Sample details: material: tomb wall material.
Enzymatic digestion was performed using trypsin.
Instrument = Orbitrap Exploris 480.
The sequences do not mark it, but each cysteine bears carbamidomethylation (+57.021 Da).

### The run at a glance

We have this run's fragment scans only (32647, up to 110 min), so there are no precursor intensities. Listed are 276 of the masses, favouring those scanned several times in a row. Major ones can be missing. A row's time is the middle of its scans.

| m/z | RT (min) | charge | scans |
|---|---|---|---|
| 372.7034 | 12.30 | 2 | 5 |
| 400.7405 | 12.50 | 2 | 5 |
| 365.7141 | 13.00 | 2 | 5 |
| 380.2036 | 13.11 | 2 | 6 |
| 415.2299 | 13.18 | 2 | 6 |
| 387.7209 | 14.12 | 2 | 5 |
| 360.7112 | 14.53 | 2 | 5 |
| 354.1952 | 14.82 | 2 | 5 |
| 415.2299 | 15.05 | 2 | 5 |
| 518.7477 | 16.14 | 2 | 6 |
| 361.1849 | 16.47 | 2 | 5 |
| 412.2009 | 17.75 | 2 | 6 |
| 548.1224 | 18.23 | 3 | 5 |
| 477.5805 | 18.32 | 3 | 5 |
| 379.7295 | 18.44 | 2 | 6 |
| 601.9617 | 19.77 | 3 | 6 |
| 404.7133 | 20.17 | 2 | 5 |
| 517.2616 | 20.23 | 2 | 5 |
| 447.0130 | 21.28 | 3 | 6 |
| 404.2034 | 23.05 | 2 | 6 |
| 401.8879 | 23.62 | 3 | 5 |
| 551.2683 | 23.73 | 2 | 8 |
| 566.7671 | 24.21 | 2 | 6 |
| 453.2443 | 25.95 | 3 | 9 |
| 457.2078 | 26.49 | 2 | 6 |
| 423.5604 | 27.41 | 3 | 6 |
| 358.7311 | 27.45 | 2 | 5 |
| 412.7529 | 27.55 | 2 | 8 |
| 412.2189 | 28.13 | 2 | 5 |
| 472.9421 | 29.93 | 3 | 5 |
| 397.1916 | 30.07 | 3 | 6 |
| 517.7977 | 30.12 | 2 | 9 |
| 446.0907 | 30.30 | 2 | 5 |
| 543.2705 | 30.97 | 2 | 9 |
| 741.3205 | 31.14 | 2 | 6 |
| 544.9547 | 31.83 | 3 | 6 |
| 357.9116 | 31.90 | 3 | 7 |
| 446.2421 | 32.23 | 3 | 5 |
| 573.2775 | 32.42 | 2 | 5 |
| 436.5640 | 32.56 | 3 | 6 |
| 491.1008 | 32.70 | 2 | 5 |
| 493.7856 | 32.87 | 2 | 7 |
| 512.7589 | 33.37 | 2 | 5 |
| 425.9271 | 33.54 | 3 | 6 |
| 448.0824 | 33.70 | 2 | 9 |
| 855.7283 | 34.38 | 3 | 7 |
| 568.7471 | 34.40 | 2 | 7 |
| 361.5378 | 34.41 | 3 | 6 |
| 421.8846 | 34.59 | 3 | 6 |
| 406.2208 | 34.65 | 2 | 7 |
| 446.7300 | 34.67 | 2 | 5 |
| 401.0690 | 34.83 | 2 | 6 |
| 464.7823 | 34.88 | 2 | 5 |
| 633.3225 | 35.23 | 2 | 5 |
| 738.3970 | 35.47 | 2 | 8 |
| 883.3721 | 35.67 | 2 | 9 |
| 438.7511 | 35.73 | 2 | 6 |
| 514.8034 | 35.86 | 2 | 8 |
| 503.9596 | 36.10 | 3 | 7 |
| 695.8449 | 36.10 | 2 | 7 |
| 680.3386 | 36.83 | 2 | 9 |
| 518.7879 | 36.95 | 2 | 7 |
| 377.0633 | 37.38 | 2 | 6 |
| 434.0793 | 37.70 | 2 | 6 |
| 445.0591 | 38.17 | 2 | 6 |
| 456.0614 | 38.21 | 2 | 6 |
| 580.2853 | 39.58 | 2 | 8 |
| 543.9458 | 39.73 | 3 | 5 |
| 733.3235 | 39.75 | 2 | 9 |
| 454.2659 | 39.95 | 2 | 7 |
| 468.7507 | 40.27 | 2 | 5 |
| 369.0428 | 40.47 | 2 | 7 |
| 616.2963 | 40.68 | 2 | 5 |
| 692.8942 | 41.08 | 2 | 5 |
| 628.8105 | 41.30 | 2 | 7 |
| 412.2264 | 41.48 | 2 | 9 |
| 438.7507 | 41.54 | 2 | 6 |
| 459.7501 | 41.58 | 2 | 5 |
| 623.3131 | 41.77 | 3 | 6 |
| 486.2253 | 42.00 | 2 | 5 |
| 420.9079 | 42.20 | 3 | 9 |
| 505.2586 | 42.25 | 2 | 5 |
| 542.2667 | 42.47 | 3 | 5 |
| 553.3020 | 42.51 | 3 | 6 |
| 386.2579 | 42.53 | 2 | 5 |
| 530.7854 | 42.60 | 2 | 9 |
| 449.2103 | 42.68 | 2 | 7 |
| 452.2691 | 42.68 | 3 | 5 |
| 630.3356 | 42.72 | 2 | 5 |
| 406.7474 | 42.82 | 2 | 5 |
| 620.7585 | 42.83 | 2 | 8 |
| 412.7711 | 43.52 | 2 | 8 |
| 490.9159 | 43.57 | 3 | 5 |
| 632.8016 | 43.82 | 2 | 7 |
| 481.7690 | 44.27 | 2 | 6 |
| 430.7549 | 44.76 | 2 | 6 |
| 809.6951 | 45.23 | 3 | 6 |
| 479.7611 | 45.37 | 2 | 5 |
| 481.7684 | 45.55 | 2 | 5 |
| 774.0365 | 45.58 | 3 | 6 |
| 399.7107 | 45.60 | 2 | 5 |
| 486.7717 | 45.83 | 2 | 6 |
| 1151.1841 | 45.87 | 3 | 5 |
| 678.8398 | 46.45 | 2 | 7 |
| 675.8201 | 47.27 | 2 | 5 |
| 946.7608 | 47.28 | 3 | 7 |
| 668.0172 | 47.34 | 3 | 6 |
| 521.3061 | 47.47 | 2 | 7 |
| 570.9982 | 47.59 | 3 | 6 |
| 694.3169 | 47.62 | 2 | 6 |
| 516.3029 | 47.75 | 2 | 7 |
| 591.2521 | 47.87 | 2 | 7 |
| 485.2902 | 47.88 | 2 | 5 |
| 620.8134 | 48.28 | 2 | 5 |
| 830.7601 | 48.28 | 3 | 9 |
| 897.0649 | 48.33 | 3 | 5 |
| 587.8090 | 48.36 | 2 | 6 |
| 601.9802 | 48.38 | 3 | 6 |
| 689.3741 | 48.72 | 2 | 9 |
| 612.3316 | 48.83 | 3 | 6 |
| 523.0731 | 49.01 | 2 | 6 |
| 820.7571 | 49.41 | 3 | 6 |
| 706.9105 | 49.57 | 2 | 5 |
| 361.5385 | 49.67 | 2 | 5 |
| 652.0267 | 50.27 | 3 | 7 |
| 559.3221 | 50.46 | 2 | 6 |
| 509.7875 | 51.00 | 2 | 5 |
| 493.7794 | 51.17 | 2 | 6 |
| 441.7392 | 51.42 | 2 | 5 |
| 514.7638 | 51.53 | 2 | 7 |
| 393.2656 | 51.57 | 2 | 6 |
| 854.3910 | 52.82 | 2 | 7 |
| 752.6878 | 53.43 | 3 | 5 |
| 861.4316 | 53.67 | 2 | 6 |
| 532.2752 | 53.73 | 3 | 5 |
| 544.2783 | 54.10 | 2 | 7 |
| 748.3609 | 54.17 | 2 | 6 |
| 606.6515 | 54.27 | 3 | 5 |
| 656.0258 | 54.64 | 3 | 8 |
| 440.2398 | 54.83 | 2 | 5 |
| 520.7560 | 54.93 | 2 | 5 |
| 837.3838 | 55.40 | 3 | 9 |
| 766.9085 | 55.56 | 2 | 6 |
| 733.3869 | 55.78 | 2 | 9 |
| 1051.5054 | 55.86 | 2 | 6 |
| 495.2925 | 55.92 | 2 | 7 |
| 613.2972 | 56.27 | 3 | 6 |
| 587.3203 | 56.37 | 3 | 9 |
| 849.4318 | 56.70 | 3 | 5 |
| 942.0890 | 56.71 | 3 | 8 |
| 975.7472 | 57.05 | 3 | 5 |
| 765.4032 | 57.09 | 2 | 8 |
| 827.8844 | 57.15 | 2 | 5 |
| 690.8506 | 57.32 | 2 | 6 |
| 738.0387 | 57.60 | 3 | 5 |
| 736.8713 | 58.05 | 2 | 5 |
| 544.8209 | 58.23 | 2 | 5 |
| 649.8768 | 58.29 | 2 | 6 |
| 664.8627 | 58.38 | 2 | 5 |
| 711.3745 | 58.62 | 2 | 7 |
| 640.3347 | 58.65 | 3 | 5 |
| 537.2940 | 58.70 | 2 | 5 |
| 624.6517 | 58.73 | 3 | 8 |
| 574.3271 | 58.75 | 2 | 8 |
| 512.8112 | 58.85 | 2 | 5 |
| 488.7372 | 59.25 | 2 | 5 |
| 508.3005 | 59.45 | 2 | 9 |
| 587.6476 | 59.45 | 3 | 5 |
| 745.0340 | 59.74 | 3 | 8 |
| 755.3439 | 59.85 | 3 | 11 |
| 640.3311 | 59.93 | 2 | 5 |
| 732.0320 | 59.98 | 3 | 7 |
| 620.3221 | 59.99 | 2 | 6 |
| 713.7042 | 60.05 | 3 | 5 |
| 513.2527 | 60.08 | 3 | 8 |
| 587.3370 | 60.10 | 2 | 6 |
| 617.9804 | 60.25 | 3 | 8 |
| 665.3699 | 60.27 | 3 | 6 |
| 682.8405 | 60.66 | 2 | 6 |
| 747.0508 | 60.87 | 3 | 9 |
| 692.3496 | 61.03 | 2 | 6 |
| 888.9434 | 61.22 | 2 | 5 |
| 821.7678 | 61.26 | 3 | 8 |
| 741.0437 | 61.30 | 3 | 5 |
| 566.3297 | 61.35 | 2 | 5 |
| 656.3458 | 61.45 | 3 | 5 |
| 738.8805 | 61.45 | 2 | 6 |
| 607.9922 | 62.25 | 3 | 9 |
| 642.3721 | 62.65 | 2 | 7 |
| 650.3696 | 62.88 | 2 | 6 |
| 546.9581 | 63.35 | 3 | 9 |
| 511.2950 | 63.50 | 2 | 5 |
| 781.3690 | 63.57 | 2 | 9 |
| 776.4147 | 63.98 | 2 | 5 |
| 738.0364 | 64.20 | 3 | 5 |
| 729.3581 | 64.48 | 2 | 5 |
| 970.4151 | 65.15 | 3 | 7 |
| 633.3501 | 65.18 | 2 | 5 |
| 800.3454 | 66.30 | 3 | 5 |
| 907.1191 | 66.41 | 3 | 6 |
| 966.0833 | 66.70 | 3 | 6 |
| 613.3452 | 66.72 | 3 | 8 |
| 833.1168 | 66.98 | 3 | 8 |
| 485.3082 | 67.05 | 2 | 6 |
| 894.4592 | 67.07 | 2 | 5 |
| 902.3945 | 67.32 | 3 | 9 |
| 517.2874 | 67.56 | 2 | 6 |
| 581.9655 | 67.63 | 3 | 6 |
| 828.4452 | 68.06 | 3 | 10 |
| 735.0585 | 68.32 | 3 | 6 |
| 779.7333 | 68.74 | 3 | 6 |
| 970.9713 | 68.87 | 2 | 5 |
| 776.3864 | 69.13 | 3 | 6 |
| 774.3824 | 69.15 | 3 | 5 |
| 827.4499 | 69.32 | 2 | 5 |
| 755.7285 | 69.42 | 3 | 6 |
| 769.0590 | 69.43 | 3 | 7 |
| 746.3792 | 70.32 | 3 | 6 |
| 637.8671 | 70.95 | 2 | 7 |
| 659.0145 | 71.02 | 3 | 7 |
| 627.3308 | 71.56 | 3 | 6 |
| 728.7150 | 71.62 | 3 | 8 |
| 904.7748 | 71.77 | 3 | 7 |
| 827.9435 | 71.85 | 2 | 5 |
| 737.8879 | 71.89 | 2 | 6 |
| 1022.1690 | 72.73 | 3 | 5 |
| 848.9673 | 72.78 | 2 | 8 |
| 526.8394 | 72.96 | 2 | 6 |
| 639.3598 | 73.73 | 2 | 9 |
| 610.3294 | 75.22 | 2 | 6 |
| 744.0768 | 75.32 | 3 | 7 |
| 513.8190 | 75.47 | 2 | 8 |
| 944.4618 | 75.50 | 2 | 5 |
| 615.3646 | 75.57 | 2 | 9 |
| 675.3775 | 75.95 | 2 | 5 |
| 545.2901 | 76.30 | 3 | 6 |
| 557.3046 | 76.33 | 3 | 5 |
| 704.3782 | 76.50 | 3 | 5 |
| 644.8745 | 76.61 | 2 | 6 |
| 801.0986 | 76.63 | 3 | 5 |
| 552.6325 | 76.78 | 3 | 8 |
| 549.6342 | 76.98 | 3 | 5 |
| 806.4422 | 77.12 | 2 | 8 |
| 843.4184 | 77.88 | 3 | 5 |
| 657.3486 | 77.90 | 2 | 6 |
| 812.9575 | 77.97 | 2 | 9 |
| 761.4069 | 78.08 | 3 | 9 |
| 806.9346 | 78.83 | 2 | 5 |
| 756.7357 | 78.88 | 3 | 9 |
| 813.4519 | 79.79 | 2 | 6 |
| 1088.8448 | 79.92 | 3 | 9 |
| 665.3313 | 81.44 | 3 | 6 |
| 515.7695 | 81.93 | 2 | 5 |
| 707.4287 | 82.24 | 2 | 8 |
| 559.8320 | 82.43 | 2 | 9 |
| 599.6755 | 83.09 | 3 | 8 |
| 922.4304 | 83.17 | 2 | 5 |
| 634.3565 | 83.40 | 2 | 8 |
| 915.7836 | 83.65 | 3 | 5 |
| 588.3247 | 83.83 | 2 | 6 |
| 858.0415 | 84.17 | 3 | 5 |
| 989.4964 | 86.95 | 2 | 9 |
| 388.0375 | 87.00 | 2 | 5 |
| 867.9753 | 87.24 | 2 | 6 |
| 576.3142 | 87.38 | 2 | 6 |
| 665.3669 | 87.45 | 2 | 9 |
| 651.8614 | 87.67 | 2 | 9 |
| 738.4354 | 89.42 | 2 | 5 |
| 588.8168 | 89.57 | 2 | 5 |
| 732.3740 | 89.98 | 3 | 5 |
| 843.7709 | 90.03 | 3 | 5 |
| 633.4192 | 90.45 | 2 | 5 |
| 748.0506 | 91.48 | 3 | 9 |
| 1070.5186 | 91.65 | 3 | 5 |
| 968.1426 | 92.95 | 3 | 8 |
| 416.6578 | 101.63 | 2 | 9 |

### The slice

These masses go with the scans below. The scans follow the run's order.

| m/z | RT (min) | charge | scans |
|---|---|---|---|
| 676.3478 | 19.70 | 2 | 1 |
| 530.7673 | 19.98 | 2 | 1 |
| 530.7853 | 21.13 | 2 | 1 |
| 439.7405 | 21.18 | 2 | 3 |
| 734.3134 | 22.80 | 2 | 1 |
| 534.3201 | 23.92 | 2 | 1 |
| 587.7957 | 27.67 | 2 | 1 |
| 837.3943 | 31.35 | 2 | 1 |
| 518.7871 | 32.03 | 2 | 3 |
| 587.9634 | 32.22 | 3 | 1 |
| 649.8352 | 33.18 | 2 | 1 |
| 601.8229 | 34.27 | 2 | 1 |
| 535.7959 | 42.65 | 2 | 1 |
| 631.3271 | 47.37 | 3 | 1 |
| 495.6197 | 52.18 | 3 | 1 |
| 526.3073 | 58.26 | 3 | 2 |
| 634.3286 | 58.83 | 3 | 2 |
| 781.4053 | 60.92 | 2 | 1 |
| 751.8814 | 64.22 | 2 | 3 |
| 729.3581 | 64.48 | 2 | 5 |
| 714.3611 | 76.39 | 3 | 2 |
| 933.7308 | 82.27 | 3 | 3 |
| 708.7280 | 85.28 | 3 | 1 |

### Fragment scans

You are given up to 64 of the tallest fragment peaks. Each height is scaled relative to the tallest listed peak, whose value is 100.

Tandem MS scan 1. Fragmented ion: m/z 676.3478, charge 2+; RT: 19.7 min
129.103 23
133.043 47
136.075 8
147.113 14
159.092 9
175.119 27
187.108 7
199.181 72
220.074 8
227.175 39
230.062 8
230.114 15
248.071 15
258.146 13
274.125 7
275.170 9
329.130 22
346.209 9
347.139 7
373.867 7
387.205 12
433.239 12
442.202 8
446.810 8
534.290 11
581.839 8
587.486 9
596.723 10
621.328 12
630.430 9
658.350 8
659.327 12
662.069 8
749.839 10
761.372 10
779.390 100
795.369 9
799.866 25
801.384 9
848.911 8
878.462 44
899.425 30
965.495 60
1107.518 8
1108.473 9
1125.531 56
Suggested sequence: ILCSVTGSTSAQK (prob. 0.99)
Identified fragments:
129.103 23 y1-H2O
133.043 47 imm C(cam)
136.075 8 unassigned
147.113 14 y1
159.092 9 unassigned
175.119 27 unassigned
187.108 7 int(SV)
199.181 72 a2
220.074 8 int(CS-CO)
227.175 39 b2
230.062 8 int(CS-H2O)
230.114 15 unassigned
248.071 15 int(CS)
258.146 13 y2-NH3
274.125 7 int(LC)
275.170 9 y2
329.130 22 int(CSV-H2O)
346.209 9 y3
347.139 7 int(CSV)
373.867 7 unassigned
387.205 12 b3
433.239 12 y4
442.202 8 unassigned
446.810 8 unassigned
534.290 11 y5
581.839 8 unassigned
587.486 9 unassigned
596.723 10 unassigned
621.328 12 y6
630.430 9 unassigned
658.350 8 unassigned
659.327 12 unassigned
662.069 8 unassigned
749.839 10 unassigned
761.372 10 y8-H2O
779.390 100 y8
795.369 9 unassigned
799.866 25 unassigned
801.384 9 unassigned
848.911 8 unassigned
878.462 44 y9
899.425 30 unassigned
965.495 60 y10
1107.518 8 y11-H2O
1108.473 9 unassigned
1125.531 56 y11

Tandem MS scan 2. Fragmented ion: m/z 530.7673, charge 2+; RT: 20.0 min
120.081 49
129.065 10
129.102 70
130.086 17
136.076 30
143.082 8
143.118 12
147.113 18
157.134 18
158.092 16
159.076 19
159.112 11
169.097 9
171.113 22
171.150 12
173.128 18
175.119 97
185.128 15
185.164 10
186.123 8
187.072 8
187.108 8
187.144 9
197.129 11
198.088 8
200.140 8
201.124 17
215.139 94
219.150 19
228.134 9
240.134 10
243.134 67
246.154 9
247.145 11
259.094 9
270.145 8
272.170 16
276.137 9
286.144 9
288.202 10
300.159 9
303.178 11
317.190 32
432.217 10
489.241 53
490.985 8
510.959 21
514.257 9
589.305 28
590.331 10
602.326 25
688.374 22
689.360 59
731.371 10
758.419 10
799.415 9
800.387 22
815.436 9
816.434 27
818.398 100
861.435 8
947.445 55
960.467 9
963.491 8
Suggested sequence: IESELGDAAR (prob. 0.99)
Identified fragments:
120.081 49 unassigned
129.065 10 unassigned
129.102 70 unassigned
130.086 17 unassigned
136.076 30 unassigned
143.082 8 int(AA)
143.118 12 int(LG-CO)
147.113 18 unassigned
157.134 18 unassigned
158.092 16 y1-NH3
159.076 19 int(DA-CO)
159.112 11 unassigned
169.097 9 unassigned
171.113 22 int(LG)
171.150 12 unassigned
173.128 18 unassigned
175.119 97 y1
185.128 15 unassigned
185.164 10 unassigned
186.123 8 unassigned
187.072 8 int(DA)
187.108 8 unassigned
187.144 9 unassigned
197.129 11 unassigned
198.088 8 unassigned
200.140 8 unassigned
201.124 17 unassigned
215.139 94 a2
219.150 19 unassigned
228.134 9 unassigned
240.134 10 unassigned
243.134 67 b2
246.154 9 y2
247.145 11 unassigned
259.094 9 unassigned
270.145 8 unassigned
272.170 16 unassigned
276.137 9 unassigned
286.144 9 unassigned
288.202 10 unassigned
300.159 9 unassigned
303.178 11 unassigned
317.190 32 y3
432.217 10 y4
489.241 53 y5
490.985 8 unassigned
510.959 21 unassigned
514.257 9 unassigned
589.305 28 unassigned
590.331 10 unassigned
602.326 25 y6
688.374 22 unassigned
689.360 59 unassigned
731.371 10 y7
758.419 10 unassigned
799.415 9 unassigned
800.387 22 y8-H2O
815.436 9 unassigned
816.434 27 unassigned
818.398 100 y8
861.435 8 unassigned
947.445 55 y9
960.467 9 unassigned
963.491 8 unassigned

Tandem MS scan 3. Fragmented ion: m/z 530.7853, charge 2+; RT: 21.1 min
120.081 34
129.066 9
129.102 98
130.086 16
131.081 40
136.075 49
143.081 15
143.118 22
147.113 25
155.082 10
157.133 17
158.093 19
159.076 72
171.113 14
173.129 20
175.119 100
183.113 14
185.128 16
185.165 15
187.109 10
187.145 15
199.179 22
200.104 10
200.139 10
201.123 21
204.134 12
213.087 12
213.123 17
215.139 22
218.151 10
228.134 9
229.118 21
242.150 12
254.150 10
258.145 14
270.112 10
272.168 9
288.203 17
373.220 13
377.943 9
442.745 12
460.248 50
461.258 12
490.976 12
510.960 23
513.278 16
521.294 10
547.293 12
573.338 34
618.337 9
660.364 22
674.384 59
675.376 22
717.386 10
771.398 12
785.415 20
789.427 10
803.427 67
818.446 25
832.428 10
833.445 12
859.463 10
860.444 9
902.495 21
Suggested sequence: SAVETLSPTR (prob. 0.99)
Identified fragments:
120.081 34 unassigned
129.066 9 unassigned
129.102 98 unassigned
130.086 16 unassigned
131.081 40 a2
136.075 49 unassigned
143.081 15 unassigned
143.118 22 unassigned
147.113 25 unassigned
155.082 10 unassigned
157.133 17 unassigned
158.093 19 y1-NH3
159.076 72 b2
171.113 14 unassigned
173.129 20 unassigned
175.119 100 y1
183.113 14 unassigned
185.128 16 unassigned
185.165 15 unassigned
187.109 10 unassigned
187.145 15 unassigned
199.179 22 unassigned
200.104 10 unassigned
200.139 10 unassigned
201.123 21 unassigned
204.134 12 unassigned
213.087 12 unassigned
213.123 17 unassigned
215.139 22 unassigned
218.151 10 unassigned
228.134 9 unassigned
229.118 21 unassigned
242.150 12 unassigned
254.150 10 unassigned
258.145 14 b3
270.112 10 unassigned
272.168 9 unassigned
288.203 17 unassigned
373.220 13 y3
377.943 9 unassigned
442.745 12 y8-H2O++
460.248 50 y4
461.258 12 unassigned
490.976 12 unassigned
510.960 23 unassigned
513.278 16 unassigned
521.294 10 unassigned
547.293 12 unassigned
573.338 34 y5
618.337 9 unassigned
660.364 22 unassigned
674.384 59 y6
675.376 22 unassigned
717.386 10 unassigned
771.398 12 unassigned
785.415 20 unassigned
789.427 10 unassigned
803.427 67 y7
818.446 25 unassigned
832.428 10 unassigned
833.445 12 unassigned
859.463 10 unassigned
860.444 9 unassigned
902.495 21 y8

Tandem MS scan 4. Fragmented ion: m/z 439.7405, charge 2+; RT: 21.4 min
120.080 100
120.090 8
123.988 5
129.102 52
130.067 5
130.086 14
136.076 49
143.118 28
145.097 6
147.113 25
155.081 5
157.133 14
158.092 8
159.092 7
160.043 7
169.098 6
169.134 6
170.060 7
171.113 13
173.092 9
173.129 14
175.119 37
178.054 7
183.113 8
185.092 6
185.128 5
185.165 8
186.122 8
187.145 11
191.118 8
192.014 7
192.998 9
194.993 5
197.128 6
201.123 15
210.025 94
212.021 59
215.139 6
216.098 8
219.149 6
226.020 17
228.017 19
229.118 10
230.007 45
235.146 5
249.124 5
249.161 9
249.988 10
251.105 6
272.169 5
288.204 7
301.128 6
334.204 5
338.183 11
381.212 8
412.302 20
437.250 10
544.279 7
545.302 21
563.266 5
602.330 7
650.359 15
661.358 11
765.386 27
Suggested sequence: LDNVVYR (prob. 0.55) / other (prob. 0.45)
Identified fragments:
120.080 100 unassigned
120.090 8 unassigned
123.988 5 unassigned
129.102 52 unassigned
130.067 5 unassigned
130.086 14 unassigned
136.076 49 imm Y
143.118 28 unassigned
145.097 6 unassigned
147.113 25 unassigned
155.081 5 unassigned
157.133 14 unassigned
158.092 8 y1-NH3
159.092 7 unassigned
160.043 7 unassigned
169.098 6 unassigned
169.134 6 unassigned
170.060 7 unassigned
171.113 13 unassigned
173.092 9 unassigned
173.129 14 unassigned
175.119 37 y1
178.054 7 unassigned
183.113 8 unassigned
185.092 6 unassigned
185.128 5 unassigned
185.165 8 unassigned
186.122 8 unassigned
187.145 11 unassigned
191.118 8 unassigned
192.014 7 unassigned
192.998 9 unassigned
194.993 5 unassigned
197.128 6 unassigned
201.123 15 a2
210.025 94 unassigned
212.021 59 unassigned
215.139 6 unassigned
216.098 8 unassigned
219.149 6 unassigned
226.020 17 unassigned
228.017 19 unassigned
229.118 10 b2
230.007 45 unassigned
235.146 5 unassigned
249.124 5 unassigned
249.161 9 unassigned
249.988 10 unassigned
251.105 6 unassigned
272.169 5 unassigned
288.204 7 unassigned
301.128 6 unassigned
334.204 5 unassigned
338.183 11 y2
381.212 8 unassigned
412.302 20 unassigned
437.250 10 y3
544.279 7 unassigned
545.302 21 unassigned
563.266 5 unassigned
602.330 7 unassigned
650.359 15 y5
661.358 11 unassigned
765.386 27 y6

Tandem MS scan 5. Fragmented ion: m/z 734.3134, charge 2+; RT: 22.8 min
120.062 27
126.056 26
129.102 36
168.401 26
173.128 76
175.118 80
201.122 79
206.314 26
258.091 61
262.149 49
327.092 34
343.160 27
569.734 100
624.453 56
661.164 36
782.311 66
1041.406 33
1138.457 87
Suggested sequence: SLEPCVTSCGDSR (prob. 0.99)
Identified fragments:
120.062 27 unassigned
126.056 26 unassigned
129.102 36 unassigned
168.401 26 unassigned
173.128 76 a2
175.118 80 y1
201.122 79 b2
206.314 26 unassigned
258.091 61 int(PC)
262.149 49 y2
327.092 34 unassigned
343.160 27 unassigned
569.734 100 y10++
624.453 56 unassigned
661.164 36 unassigned
782.311 66 y7
1041.406 33 y9
1138.457 87 y10

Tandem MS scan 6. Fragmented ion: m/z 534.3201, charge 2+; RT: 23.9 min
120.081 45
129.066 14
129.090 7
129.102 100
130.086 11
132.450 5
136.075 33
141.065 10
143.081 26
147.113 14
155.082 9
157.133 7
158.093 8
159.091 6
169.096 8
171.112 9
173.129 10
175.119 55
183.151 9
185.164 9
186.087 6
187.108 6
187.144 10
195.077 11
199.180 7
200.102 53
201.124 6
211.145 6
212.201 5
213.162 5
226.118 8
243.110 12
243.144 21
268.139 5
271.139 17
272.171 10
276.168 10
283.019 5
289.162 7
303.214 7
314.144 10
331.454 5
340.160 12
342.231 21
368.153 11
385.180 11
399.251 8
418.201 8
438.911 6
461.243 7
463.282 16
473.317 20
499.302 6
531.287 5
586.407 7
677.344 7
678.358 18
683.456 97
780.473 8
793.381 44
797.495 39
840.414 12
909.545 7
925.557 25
Suggested sequence: AAGANPLGLKR (prob. 0.99)
Identified fragments:
120.081 45 unassigned
129.066 14 int(AG)
129.090 7 unassigned
129.102 100 unassigned
130.086 11 unassigned
132.450 5 unassigned
136.075 33 unassigned
141.065 10 unassigned
143.081 26 b2
147.113 14 unassigned
155.082 9 unassigned
157.133 7 unassigned
158.093 8 y1-NH3
159.091 6 unassigned
169.096 8 unassigned
171.112 9 int(LG)
173.129 10 unassigned
175.119 55 y1
183.151 9 int(PL-CO)
185.164 9 unassigned
186.087 6 int(AN)
187.108 6 unassigned
187.144 10 unassigned
195.077 11 unassigned
199.180 7 unassigned
200.102 53 b3
201.124 6 unassigned
211.145 6 int(PL)
212.201 5 unassigned
213.162 5 unassigned
226.118 8 unassigned
243.110 12 int(GAN)
243.144 21 a4
268.139 5 unassigned
271.139 17 b4
272.171 10 unassigned
276.168 10 unassigned
283.019 5 unassigned
289.162 7 unassigned
303.214 7 y2
314.144 10 int(AGAN)
331.454 5 unassigned
340.160 12 int(GANP)
342.231 21 y6++
368.153 11 b5-NH3
385.180 11 b5
399.251 8 y7++
418.201 8 unassigned
438.911 6 unassigned
461.243 7 unassigned
463.282 16 y9++
473.317 20 y4
499.302 6 unassigned
531.287 5 unassigned
586.407 7 y5
677.344 7 unassigned
678.358 18 unassigned
683.456 97 y6
780.473 8 y7-NH3
793.381 44 unassigned
797.495 39 y7
840.414 12 unassigned
909.545 7 unassigned
925.557 25 y9

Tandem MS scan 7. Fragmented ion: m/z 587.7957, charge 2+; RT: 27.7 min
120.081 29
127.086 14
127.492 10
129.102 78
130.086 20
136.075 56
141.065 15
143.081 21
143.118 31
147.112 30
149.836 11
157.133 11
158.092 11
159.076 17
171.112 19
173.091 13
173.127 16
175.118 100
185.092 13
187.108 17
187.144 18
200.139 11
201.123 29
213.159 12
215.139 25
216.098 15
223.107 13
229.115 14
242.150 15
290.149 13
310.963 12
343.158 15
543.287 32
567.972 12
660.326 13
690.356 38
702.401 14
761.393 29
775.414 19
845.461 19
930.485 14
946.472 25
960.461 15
Suggested sequence: VENAAFGPVDR (prob. 0.99)
Identified fragments:
120.081 29 imm F
127.086 14 unassigned
127.492 10 unassigned
129.102 78 unassigned
130.086 20 unassigned
136.075 56 unassigned
141.065 15 unassigned
143.081 21 unassigned
143.118 31 unassigned
147.112 30 unassigned
149.836 11 unassigned
157.133 11 unassigned
158.092 11 y1-NH3
159.076 17 unassigned
171.112 19 unassigned
173.091 13 unassigned
173.127 16 unassigned
175.118 100 y1
185.092 13 unassigned
187.108 17 unassigned
187.144 18 unassigned
200.139 11 unassigned
201.123 29 a2
213.159 12 unassigned
215.139 25 unassigned
216.098 15 unassigned
223.107 13 unassigned
229.115 14 b2
242.150 15 unassigned
290.149 13 y2
310.963 12 unassigned
343.158 15 b3
543.287 32 y5
567.972 12 unassigned
660.326 13 unassigned
690.356 38 y6
702.401 14 unassigned
761.393 29 y7
775.414 19 unassigned
845.461 19 unassigned
930.485 14 unassigned
946.472 25 y9
960.461 15 unassigned

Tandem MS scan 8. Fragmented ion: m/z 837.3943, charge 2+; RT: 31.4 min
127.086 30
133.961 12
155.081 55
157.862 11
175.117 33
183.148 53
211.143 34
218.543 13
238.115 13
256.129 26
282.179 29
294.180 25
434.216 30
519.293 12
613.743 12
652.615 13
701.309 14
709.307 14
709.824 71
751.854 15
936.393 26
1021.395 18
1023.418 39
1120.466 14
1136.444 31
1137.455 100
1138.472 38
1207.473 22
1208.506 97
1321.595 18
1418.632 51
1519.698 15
Suggested sequence: GPTPLANSCNEVCVR (prob. 0.99)
Identified fragments:
127.086 30 a2
133.961 12 unassigned
155.081 55 b2
157.862 11 unassigned
175.117 33 y1
183.148 53 int(PL-CO)
211.143 34 int(PL)
218.543 13 unassigned
238.115 13 b3-H2O
256.129 26 b3
282.179 29 int(PLA)
294.180 25 unassigned
434.216 30 y3
519.293 12 b6-H2O
613.743 12 unassigned
652.615 13 unassigned
701.309 14 y12-NH3++
709.307 14 unassigned
709.824 71 y12++
751.854 15 unassigned
936.393 26 y7
1021.395 18 unassigned
1023.418 39 y8
1120.466 14 y9-NH3
1136.444 31 unassigned
1137.455 100 y9
1138.472 38 unassigned
1207.473 22 unassigned
1208.506 97 y10
1321.595 18 y11
1418.632 51 y12
1519.698 15 y13

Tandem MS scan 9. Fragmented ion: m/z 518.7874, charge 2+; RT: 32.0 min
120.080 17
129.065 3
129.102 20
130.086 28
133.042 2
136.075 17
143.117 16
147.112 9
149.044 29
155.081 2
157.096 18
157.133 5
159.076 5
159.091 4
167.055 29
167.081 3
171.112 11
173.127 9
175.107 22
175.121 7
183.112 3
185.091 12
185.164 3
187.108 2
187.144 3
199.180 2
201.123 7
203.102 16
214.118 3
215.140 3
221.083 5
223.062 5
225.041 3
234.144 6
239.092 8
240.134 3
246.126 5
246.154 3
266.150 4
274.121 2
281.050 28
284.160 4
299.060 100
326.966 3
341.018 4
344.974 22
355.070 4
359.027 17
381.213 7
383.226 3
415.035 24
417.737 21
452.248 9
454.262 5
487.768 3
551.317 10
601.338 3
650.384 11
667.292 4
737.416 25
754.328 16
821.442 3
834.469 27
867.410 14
Suggested sequence: TTPSVVAFSK (prob. 0.99)
Identified fragments:
120.080 17 imm F
129.065 3 unassigned
129.102 20 y1-H2O
130.086 28 y1-NH3
133.042 2 unassigned
136.075 17 unassigned
143.117 16 unassigned
147.112 9 y1
149.044 29 unassigned
155.081 2 unassigned
157.096 18 unassigned
157.133 5 unassigned
159.076 5 unassigned
159.091 4 unassigned
167.055 29 unassigned
167.081 3 unassigned
171.112 11 unassigned
173.127 9 unassigned
175.107 22 a2
175.121 7 unassigned
183.112 3 unassigned
185.091 12 b2-H2O
185.164 3 unassigned
187.108 2 unassigned
187.144 3 unassigned
199.180 2 unassigned
201.123 7 unassigned
203.102 16 b2
214.118 3 unassigned
215.140 3 unassigned
221.083 5 unassigned
223.062 5 unassigned
225.041 3 unassigned
234.144 6 y2
239.092 8 unassigned
240.134 3 unassigned
246.126 5 unassigned
246.154 3 unassigned
266.150 4 int(PSV-H2O)
274.121 2 unassigned
281.050 28 unassigned
284.160 4 int(PSV)
299.060 100 unassigned
326.966 3 unassigned
341.018 4 unassigned
344.974 22 unassigned
355.070 4 unassigned
359.027 17 unassigned
381.213 7 y3
383.226 3 int(PSVV)
415.035 24 unassigned
417.737 21 y8++
452.248 9 y4
454.262 5 int(PSVVA)
487.768 3 unassigned
551.317 10 y5
601.338 3 unassigned
650.384 11 y6
667.292 4 unassigned
737.416 25 y7
754.328 16 unassigned
821.442 3 unassigned
834.469 27 y8
867.410 14 unassigned

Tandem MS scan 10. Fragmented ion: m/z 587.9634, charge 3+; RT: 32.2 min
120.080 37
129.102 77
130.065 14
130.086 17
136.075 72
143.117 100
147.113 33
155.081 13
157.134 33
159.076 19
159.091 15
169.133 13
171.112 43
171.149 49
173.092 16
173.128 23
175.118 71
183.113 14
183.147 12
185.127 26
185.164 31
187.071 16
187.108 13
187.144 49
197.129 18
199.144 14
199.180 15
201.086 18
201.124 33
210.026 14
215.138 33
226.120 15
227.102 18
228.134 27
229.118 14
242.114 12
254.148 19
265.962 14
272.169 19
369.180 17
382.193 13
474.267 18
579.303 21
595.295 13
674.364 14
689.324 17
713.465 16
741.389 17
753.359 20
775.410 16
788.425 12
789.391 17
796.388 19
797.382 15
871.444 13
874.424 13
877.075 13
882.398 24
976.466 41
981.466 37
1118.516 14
Suggested sequence: GITISTAHVEYQTAN(+0.98)R (prob. 0.70) / GITISTAHVEYQ(+0.98)TANR (prob. 0.25)
Identified fragments (top candidate):
120.080 37 unassigned
129.102 77 unassigned
130.065 14 unassigned
130.086 17 unassigned
136.075 72 imm Y
143.117 100 a2
147.113 33 unassigned
155.081 13 unassigned
157.134 33 unassigned
159.076 19 unassigned
159.091 15 unassigned
169.133 13 unassigned
171.112 43 b2
171.149 49 unassigned
173.092 16 unassigned
173.128 23 unassigned
175.118 71 y1
183.113 14 unassigned
183.147 12 unassigned
185.127 26 unassigned
185.164 31 unassigned
187.071 16 unassigned
187.108 13 unassigned
187.144 49 unassigned
197.129 18 unassigned
199.144 14 unassigned
199.180 15 unassigned
201.086 18 unassigned
201.124 33 unassigned
210.026 14 unassigned
215.138 33 unassigned
226.120 15 unassigned
227.102 18 unassigned
228.134 27 unassigned
229.118 14 unassigned
242.114 12 unassigned
254.148 19 b3-H2O
265.962 14 unassigned
272.169 19 unassigned
369.180 17 unassigned
382.193 13 unassigned
474.267 18 unassigned
579.303 21 unassigned
595.295 13 y10++
674.364 14 unassigned
689.324 17 y12++
713.465 16 unassigned
741.389 17 unassigned
753.359 20 y6
775.410 16 unassigned
788.425 12 unassigned
789.391 17 unassigned
796.388 19 y14++
797.382 15 unassigned
871.444 13 unassigned
874.424 13 unassigned
877.075 13 unassigned
882.398 24 y7
976.466 41 unassigned
981.466 37 y8
1118.516 14 y9

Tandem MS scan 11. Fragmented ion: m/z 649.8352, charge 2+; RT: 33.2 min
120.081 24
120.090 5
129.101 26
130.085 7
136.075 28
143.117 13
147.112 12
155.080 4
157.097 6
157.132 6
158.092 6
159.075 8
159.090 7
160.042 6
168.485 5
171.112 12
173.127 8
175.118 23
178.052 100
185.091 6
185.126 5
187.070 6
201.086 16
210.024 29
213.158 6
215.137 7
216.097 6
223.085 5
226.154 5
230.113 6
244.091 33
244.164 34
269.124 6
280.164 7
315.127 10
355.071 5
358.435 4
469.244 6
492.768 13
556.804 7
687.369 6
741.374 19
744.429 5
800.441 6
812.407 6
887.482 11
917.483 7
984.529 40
Suggested sequence: GGEAPSILNTDPK (prob. 0.99)
Identified fragments:
120.081 24 unassigned
120.090 5 unassigned
129.101 26 y1-H2O
130.085 7 y1-NH3
136.075 28 unassigned
143.117 13 unassigned
147.112 12 y1
155.080 4 unassigned
157.097 6 unassigned
157.132 6 unassigned
158.092 6 unassigned
159.075 8 unassigned
159.090 7 unassigned
160.042 6 unassigned
168.485 5 unassigned
171.112 12 unassigned
173.127 8 unassigned
175.118 23 unassigned
178.052 100 unassigned
185.091 6 unassigned
185.126 5 unassigned
187.070 6 unassigned
201.086 16 unassigned
210.024 29 unassigned
213.158 6 unassigned
215.137 7 unassigned
216.097 6 a3
223.085 5 unassigned
226.154 5 y2-H2O
230.113 6 unassigned
244.091 33 b3
244.164 34 y2
269.124 6 unassigned
280.164 7 unassigned
315.127 10 b4
355.071 5 unassigned
358.435 4 unassigned
469.244 6 unassigned
492.768 13 y9++
556.804 7 unassigned
687.369 6 y6
741.374 19 unassigned
744.429 5 unassigned
800.441 6 y7
812.407 6 unassigned
887.482 11 y8
917.483 7 unassigned
984.529 40 y9

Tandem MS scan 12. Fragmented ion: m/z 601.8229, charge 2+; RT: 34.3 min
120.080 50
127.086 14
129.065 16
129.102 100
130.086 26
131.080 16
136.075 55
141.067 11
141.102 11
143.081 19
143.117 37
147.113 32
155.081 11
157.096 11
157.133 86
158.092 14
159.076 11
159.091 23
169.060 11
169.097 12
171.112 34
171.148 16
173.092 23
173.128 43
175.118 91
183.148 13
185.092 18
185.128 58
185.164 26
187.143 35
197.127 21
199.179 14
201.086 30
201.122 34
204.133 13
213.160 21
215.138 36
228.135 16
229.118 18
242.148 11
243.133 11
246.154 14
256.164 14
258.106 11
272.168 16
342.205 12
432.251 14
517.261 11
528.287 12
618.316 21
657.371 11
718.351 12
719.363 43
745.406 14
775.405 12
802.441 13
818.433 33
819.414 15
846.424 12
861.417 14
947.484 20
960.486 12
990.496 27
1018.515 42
Suggested sequence: AIAEVTADVTGR (prob. 0.99)
Identified fragments:
120.080 50 unassigned
127.086 14 unassigned
129.065 16 unassigned
129.102 100 unassigned
130.086 26 unassigned
131.080 16 unassigned
136.075 55 unassigned
141.067 11 unassigned
141.102 11 unassigned
143.081 19 unassigned
143.117 37 unassigned
147.113 32 unassigned
155.081 11 unassigned
157.096 11 unassigned
157.133 86 a2
158.092 14 y1-NH3
159.076 11 unassigned
159.091 23 unassigned
169.060 11 unassigned
169.097 12 unassigned
171.112 34 unassigned
171.148 16 unassigned
173.092 23 unassigned
173.128 43 unassigned
175.118 91 y1
183.148 13 unassigned
185.092 18 unassigned
185.128 58 b2
185.164 26 unassigned
187.143 35 unassigned
197.127 21 unassigned
199.179 14 unassigned
201.086 30 unassigned
201.122 34 unassigned
204.133 13 unassigned
213.160 21 unassigned
215.138 36 unassigned
228.135 16 unassigned
229.118 18 unassigned
242.148 11 unassigned
243.133 11 unassigned
246.154 14 unassigned
256.164 14 b3
258.106 11 unassigned
272.168 16 unassigned
342.205 12 unassigned
432.251 14 y4
517.261 11 unassigned
528.287 12 unassigned
618.316 21 y6
657.371 11 unassigned
718.351 12 unassigned
719.363 43 y7
745.406 14 unassigned
775.405 12 unassigned
802.441 13 unassigned
818.433 33 y8
819.414 15 unassigned
846.424 12 unassigned
861.417 14 unassigned
947.484 20 y9
960.486 12 unassigned
990.496 27 unassigned
1018.515 42 y10

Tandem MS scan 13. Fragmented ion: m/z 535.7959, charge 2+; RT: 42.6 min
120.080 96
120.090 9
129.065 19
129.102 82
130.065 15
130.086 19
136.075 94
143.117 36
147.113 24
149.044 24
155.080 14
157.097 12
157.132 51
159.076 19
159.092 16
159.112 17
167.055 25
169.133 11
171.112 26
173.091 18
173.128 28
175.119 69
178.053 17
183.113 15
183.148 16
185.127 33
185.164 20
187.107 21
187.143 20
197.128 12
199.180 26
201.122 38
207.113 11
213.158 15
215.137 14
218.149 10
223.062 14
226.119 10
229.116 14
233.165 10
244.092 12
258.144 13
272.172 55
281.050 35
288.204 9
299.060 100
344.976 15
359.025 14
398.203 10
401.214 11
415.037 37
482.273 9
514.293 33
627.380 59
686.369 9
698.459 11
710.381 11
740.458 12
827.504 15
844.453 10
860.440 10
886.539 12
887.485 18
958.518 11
Suggested sequence: AGDSLLLEPR (prob. 0.99)
Identified fragments:
120.080 96 unassigned
120.090 9 unassigned
129.065 19 b2
129.102 82 unassigned
130.065 15 unassigned
130.086 19 unassigned
136.075 94 unassigned
143.117 36 unassigned
147.113 24 unassigned
149.044 24 unassigned
155.080 14 unassigned
157.097 12 unassigned
157.132 51 unassigned
159.076 19 unassigned
159.092 16 unassigned
159.112 17 unassigned
167.055 25 unassigned
169.133 11 unassigned
171.112 26 unassigned
173.091 18 unassigned
173.128 28 unassigned
175.119 69 y1
178.053 17 unassigned
183.113 15 unassigned
183.148 16 unassigned
185.127 33 unassigned
185.164 20 unassigned
187.107 21 unassigned
187.143 20 unassigned
197.128 12 unassigned
199.180 26 unassigned
201.122 38 unassigned
207.113 11 unassigned
213.158 15 unassigned
215.137 14 unassigned
218.149 10 unassigned
223.062 14 unassigned
226.119 10 unassigned
229.116 14 unassigned
233.165 10 unassigned
244.092 12 b3
258.144 13 unassigned
272.172 55 y2
281.050 35 unassigned
288.204 9 unassigned
299.060 100 unassigned
344.976 15 unassigned
359.025 14 unassigned
398.203 10 unassigned
401.214 11 y3
415.037 37 unassigned
482.273 9 unassigned
514.293 33 y4
627.380 59 y5
686.369 9 unassigned
698.459 11 unassigned
710.381 11 unassigned
740.458 12 y6
827.504 15 y7
844.453 10 unassigned
860.440 10 unassigned
886.539 12 unassigned
887.485 18 unassigned
958.518 11 unassigned

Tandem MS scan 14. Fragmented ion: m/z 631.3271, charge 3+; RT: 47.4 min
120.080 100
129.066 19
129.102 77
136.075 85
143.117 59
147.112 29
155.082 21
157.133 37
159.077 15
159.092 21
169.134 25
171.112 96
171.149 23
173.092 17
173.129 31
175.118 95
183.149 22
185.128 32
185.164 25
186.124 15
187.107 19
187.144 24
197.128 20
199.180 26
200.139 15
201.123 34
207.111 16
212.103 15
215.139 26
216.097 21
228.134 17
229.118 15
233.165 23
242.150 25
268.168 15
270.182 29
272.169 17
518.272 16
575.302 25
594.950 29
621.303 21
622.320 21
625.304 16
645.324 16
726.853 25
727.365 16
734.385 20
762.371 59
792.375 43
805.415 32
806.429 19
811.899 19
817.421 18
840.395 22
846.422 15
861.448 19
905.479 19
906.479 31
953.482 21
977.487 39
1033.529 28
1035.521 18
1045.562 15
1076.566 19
Suggested sequence: not identified

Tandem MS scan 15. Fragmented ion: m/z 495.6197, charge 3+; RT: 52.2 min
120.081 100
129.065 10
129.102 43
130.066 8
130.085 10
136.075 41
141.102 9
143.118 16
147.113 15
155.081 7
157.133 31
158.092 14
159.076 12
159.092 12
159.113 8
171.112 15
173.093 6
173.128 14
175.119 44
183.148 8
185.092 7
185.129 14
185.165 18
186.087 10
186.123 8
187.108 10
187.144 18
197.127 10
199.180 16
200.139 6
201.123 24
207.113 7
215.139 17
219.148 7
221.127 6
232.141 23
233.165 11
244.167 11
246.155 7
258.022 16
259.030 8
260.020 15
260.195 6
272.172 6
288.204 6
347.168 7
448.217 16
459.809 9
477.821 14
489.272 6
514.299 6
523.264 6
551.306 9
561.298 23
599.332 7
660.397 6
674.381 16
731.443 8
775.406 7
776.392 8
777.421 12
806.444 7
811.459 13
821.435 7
Suggested sequence: GAGLGKDVLLITDGR (prob. 0.50) / GAGLGKDVLLLTDGR (prob. 0.50)
Identified fragments (top candidate):
120.081 100 unassigned
129.065 10 b2
129.102 43 unassigned
130.066 8 unassigned
130.085 10 unassigned
136.075 41 unassigned
141.102 9 unassigned
143.118 16 unassigned
147.113 15 unassigned
155.081 7 unassigned
157.133 31 unassigned
158.092 14 a3
159.076 12 unassigned
159.092 12 unassigned
159.113 8 unassigned
171.112 15 unassigned
173.093 6 unassigned
173.128 14 unassigned
175.119 44 y1
183.148 8 unassigned
185.092 7 unassigned
185.129 14 unassigned
185.165 18 unassigned
186.087 10 b3
186.123 8 unassigned
187.108 10 unassigned
187.144 18 unassigned
197.127 10 unassigned
199.180 16 unassigned
200.139 6 unassigned
201.123 24 unassigned
207.113 7 unassigned
215.139 17 unassigned
219.148 7 unassigned
221.127 6 unassigned
232.141 23 y2
233.165 11 unassigned
244.167 11 unassigned
246.155 7 unassigned
258.022 16 unassigned
259.030 8 unassigned
260.020 15 unassigned
260.195 6 unassigned
272.172 6 unassigned
288.204 6 unassigned
347.168 7 y3
448.217 16 y4
459.809 9 unassigned
477.821 14 unassigned
489.272 6 unassigned
514.299 6 unassigned
523.264 6 unassigned
551.306 9 unassigned
561.298 23 y5
599.332 7 unassigned
660.397 6 unassigned
674.381 16 y6
731.443 8 unassigned
775.406 7 unassigned
776.392 8 unassigned
777.421 12 unassigned
806.444 7 unassigned
811.459 13 b9
821.435 7 unassigned

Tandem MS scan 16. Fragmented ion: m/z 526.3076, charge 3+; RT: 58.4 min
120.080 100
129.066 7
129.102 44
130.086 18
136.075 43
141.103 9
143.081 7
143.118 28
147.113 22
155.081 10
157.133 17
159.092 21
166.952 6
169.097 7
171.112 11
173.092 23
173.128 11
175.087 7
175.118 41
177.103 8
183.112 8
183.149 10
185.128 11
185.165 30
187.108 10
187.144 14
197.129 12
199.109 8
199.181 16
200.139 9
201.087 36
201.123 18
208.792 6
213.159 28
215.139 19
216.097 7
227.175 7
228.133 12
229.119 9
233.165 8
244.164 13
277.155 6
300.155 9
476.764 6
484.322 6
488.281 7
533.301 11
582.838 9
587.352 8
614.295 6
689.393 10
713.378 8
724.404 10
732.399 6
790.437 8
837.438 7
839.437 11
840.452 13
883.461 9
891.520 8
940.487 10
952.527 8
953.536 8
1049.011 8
Suggested sequence: AEVLVLIDHVGGQVK (prob. 0.99)
Identified fragments:
120.080 100 unassigned
129.066 7 unassigned
129.102 44 y1-H2O
130.086 18 y1-NH3
136.075 43 unassigned
141.103 9 unassigned
143.081 7 unassigned
143.118 28 unassigned
147.113 22 y1
155.081 10 unassigned
157.133 17 unassigned
159.092 21 unassigned
166.952 6 unassigned
169.097 7 unassigned
171.112 11 unassigned
173.092 23 a2
173.128 11 unassigned
175.087 7 unassigned
175.118 41 unassigned
177.103 8 unassigned
183.112 8 unassigned
183.149 10 unassigned
185.128 11 unassigned
185.165 30 unassigned
187.108 10 unassigned
187.144 14 unassigned
197.129 12 unassigned
199.109 8 unassigned
199.181 16 unassigned
200.139 9 unassigned
201.087 36 b2
201.123 18 unassigned
208.792 6 unassigned
213.159 28 unassigned
215.139 19 unassigned
216.097 7 unassigned
227.175 7 unassigned
228.133 12 unassigned
229.119 9 unassigned
233.165 8 unassigned
244.164 13 unassigned
277.155 6 unassigned
300.155 9 b3
476.764 6 y9++
484.322 6 unassigned
488.281 7 y5
533.301 11 y10++
582.838 9 y11++
587.352 8 y6
614.295 6 unassigned
689.393 10 unassigned
713.378 8 unassigned
724.404 10 y7
732.399 6 unassigned
790.437 8 unassigned
837.438 7 unassigned
839.437 11 y8
840.452 13 unassigned
883.461 9 unassigned
891.520 8 unassigned
940.487 10 unassigned
952.527 8 y9
953.536 8 y9 M+1
1049.011 8 unassigned

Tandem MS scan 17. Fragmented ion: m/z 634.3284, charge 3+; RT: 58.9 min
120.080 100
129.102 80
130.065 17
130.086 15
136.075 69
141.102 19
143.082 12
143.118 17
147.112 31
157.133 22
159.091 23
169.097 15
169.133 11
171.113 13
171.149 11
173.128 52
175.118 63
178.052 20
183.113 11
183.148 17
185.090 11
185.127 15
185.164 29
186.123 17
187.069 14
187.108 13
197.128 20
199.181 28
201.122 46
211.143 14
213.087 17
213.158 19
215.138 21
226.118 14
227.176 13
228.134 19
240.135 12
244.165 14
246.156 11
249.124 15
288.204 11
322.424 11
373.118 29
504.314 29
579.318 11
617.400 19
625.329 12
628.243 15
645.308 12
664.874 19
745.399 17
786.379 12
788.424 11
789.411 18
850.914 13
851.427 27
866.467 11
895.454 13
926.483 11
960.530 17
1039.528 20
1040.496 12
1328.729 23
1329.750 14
Suggested sequence: unknown

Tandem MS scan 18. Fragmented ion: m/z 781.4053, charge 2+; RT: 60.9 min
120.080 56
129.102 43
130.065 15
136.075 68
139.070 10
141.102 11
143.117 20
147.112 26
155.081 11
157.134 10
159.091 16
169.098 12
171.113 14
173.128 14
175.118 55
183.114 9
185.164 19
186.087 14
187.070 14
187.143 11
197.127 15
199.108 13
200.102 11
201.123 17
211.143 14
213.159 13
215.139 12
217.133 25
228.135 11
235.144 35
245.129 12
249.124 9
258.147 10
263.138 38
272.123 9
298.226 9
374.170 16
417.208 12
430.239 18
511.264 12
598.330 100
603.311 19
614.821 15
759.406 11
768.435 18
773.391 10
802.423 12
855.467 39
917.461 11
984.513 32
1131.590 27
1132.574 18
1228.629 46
Suggested sequence: VYAPFESGLPAPTGR (prob. 0.99)
Identified fragments:
120.080 56 imm F
129.102 43 unassigned
130.065 15 unassigned
136.075 68 imm Y
139.070 10 unassigned
141.102 11 int(AP-CO)
143.117 20 int(GL-CO)
147.112 26 unassigned
155.081 11 unassigned
157.134 10 unassigned
159.091 16 unassigned
169.098 12 int(AP)
171.113 14 int(GL)
173.128 14 unassigned
175.118 55 y1
183.114 9 unassigned
185.164 19 unassigned
186.087 14 unassigned
187.070 14 unassigned
187.143 11 unassigned
197.127 15 unassigned
199.108 13 int(PT)
200.102 11 unassigned
201.123 17 unassigned
211.143 14 int(LP)
213.159 13 unassigned
215.139 12 unassigned
217.133 25 unassigned
228.135 11 unassigned
235.144 35 a2
245.129 12 b2-H2O
249.124 9 unassigned
258.147 10 unassigned
263.138 38 b2
272.123 9 unassigned
298.226 9 unassigned
374.170 16 int(PFE)
417.208 12 unassigned
430.239 18 y4
511.264 12 unassigned
598.330 100 y6
603.311 19 unassigned
614.821 15 y12++
759.406 11 unassigned
768.435 18 y8
773.391 10 unassigned
802.423 12 unassigned
855.467 39 y9
917.461 11 unassigned
984.513 32 y10
1131.590 27 y11
1132.574 18 b11
1228.629 46 y12

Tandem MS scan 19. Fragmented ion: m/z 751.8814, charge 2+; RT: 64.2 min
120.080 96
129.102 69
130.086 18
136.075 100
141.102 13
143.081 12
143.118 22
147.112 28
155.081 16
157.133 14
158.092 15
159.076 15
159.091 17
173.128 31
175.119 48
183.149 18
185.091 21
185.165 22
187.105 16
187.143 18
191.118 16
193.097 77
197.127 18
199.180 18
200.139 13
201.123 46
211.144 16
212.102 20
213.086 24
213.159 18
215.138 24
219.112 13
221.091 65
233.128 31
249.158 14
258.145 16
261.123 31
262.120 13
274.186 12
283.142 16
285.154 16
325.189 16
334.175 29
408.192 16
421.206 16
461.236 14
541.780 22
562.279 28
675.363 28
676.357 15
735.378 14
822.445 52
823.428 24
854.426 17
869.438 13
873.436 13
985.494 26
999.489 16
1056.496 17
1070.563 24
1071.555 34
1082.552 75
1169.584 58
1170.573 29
Suggested sequence: unidentified

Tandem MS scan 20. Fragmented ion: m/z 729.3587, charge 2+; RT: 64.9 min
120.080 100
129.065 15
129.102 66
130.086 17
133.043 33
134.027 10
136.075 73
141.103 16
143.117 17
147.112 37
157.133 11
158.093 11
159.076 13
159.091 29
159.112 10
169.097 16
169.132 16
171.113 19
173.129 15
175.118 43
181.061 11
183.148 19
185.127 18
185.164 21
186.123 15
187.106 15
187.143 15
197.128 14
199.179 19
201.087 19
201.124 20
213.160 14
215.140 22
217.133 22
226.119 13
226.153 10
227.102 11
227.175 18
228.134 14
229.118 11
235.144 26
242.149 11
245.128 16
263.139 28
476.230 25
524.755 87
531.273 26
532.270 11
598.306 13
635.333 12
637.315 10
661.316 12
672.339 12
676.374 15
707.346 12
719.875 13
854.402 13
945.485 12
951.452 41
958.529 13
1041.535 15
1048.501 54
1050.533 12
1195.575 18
Suggested sequence: YVFPPFSTGETGR (prob. 0.99)
Identified fragments:
120.080 100 imm F
129.065 15 unassigned
129.102 66 unassigned
130.086 17 unassigned
133.043 33 unassigned
134.027 10 unassigned
136.075 73 imm Y
141.103 16 unassigned
143.117 17 unassigned
147.112 37 unassigned
157.133 11 unassigned
158.093 11 y1-NH3
159.076 13 unassigned
159.091 29 unassigned
159.112 10 unassigned
169.097 16 unassigned
169.132 16 unassigned
171.113 19 unassigned
173.129 15 unassigned
175.118 43 y1
181.061 11 unassigned
183.148 19 unassigned
185.127 18 unassigned
185.164 21 unassigned
186.123 15 unassigned
187.106 15 unassigned
187.143 15 unassigned
197.128 14 unassigned
199.179 19 unassigned
201.087 19 unassigned
201.124 20 unassigned
213.160 14 unassigned
215.140 22 unassigned
217.133 22 unassigned
226.119 13 unassigned
226.153 10 unassigned
227.102 11 unassigned
227.175 18 unassigned
228.134 14 unassigned
229.118 11 unassigned
235.144 26 a2
242.149 11 unassigned
245.128 16 b2-H2O
263.139 28 b2
476.230 25 y9++
524.755 87 y10++
531.273 26 unassigned
532.270 11 unassigned
598.306 13 unassigned
635.333 12 unassigned
637.315 10 unassigned
661.316 12 unassigned
672.339 12 unassigned
676.374 15 unassigned
707.346 12 unassigned
719.875 13 unassigned
854.402 13 y8
945.485 12 unassigned
951.452 41 y9
958.529 13 unassigned
1041.535 15 unassigned
1048.501 54 y10
1050.533 12 unassigned
1195.575 18 y11

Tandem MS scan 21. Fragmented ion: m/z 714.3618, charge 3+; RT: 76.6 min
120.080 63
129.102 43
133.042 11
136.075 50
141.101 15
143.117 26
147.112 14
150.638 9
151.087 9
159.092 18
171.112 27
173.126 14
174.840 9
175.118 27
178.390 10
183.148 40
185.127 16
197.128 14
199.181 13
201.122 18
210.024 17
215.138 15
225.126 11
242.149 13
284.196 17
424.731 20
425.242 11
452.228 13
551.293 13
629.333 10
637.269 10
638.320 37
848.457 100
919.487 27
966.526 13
Suggested sequence: ALVADSHPESERISMRQSK (prob. 0.30) / SLTSVGRFDEAEEITKAMR selected as M+1 (prob. 0.05) / other (prob. 0.65)
Identified fragments (top candidate):
120.080 63 unassigned
129.102 43 y1-H2O
133.042 11 unassigned
136.075 50 unassigned
141.101 15 unassigned
143.117 26 unassigned
147.112 14 y1
150.638 9 unassigned
151.087 9 unassigned
159.092 18 unassigned
171.112 27 unassigned
173.126 14 unassigned
174.840 9 unassigned
175.118 27 unassigned
178.390 10 unassigned
183.148 40 unassigned
185.127 16 b2
197.128 14 unassigned
199.181 13 unassigned
201.122 18 unassigned
210.024 17 unassigned
215.138 15 unassigned
225.126 11 unassigned
242.149 13 unassigned
284.196 17 b3
424.731 20 unassigned
425.242 11 y7++
452.228 13 unassigned
551.293 13 unassigned
629.333 10 unassigned
637.269 10 unassigned
638.320 37 unassigned
848.457 100 unassigned
919.487 27 unassigned
966.526 13 unassigned

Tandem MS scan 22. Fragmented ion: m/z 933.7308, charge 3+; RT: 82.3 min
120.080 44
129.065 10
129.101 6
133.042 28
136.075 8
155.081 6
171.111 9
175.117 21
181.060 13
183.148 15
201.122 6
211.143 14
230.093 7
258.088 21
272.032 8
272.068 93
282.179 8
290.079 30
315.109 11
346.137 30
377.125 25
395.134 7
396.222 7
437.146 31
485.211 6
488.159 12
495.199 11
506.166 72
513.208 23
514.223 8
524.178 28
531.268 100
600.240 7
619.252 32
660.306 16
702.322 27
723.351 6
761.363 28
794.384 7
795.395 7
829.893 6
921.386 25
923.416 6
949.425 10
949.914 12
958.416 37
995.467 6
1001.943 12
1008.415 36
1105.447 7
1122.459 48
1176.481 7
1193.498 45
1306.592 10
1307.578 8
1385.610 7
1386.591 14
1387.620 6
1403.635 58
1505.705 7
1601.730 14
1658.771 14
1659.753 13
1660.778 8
Suggested sequence: (+42.01)-SCFSLCSPCGPTPLANSCTEPCVR (prob. 0.99)
Identified fragments:
120.080 44 imm F
129.065 10 unassigned
129.101 6 unassigned
133.042 28 imm C(cam)
136.075 8 unassigned
155.081 6 int(GP)
171.111 9 unassigned
175.117 21 y1
181.060 13 unassigned
183.148 15 int(PL-CO)
201.122 6 int(SL)
211.143 14 int(PL)
230.093 7 int(PC-CO)
258.088 21 int(PC)
272.032 8 unassigned
272.068 93 b2-H2O
282.179 8 int(PLA)
290.079 30 b2
315.109 11 int(PCG)
346.137 30 unassigned
377.125 25 int(CFS-H2O)
395.134 7 int(CFS)
396.222 7 int(PLAN)
437.146 31 b3
485.211 6 unassigned
488.159 12 unassigned
495.199 11 unassigned
506.166 72 b4-H2O
513.208 23 int(PCGPT)
514.223 8 unassigned
524.178 28 b4
531.268 100 y4
600.240 7 unassigned
619.252 32 b5-H2O
660.306 16 y5
702.322 27 y12++
723.351 6 unassigned
761.363 28 y6
794.384 7 unassigned
795.395 7 unassigned
829.893 6 unassigned
921.386 25 y7
923.416 6 unassigned
949.425 10 y17-H2O++
949.914 12 y17-NH3++
958.416 37 y17++
995.467 6 unassigned
1001.943 12 y18++
1008.415 36 y8
1105.447 7 y9-NH3
1122.459 48 y9
1176.481 7 y10-NH3
1193.498 45 y10
1306.592 10 y11
1307.578 8 unassigned
1385.610 7 y12-H2O
1386.591 14 y12-NH3
1387.620 6 unassigned
1403.635 58 y12
1505.705 7 unassigned
1601.730 14 y14
1658.771 14 y15
1659.753 13 unassigned
1660.778 8 unassigned

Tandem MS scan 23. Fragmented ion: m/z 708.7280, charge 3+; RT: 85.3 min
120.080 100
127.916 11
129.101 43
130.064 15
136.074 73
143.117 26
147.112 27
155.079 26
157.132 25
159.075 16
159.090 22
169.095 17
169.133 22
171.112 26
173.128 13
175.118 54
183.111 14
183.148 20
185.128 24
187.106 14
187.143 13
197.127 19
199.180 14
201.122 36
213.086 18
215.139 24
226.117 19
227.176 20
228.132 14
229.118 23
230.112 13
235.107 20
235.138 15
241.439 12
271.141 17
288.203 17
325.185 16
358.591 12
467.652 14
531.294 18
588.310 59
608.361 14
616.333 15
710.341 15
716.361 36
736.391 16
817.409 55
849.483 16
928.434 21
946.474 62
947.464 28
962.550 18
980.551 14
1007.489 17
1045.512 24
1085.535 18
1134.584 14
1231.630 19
Suggested sequence: no reliable match

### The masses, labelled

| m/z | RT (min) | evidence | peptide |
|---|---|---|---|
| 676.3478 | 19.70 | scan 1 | ILCSVTGSTSAQK |
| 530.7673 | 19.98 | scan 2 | IESELGDAAR |
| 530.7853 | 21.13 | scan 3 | SAVETLSPTR |
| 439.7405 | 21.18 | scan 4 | LDNVVYR (uncertain) |
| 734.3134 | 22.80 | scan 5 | SLEPCVTSCGDSR |
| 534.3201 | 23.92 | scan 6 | AAGANPLGLKR |
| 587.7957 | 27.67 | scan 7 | VENAAFGPVDR |
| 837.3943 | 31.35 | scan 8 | GPTPLANSCNEVCVR |
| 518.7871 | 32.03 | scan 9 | TTPSVVAFSK |
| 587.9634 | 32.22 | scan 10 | GITISTAHVEYQTAN(+0.98)R (site uncertain) |
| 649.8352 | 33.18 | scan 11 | GGEAPSILNTDPK |
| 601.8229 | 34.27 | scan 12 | AIAEVTADVTGR |
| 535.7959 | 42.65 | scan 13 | AGDSLLLEPR |
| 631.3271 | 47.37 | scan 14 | unassigned |
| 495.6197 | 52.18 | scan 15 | GAGLGKDVLLITDGR (I or L uncertain) |
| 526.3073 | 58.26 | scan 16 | AEVLVLIDHVGGQVK |
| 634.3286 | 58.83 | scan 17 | unassigned |
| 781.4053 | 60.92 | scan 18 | VYAPFESGLPAPTGR |
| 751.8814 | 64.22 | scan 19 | unassigned |
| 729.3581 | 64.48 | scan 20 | YVFPPFSTGETGR |
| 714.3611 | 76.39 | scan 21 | ALVADSHPESERISMRQSK (only a guess) |
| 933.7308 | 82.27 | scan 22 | (+42.01)-SCFSLCSPCGPTPLANSCTEPCVR |
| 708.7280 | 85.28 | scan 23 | unassigned |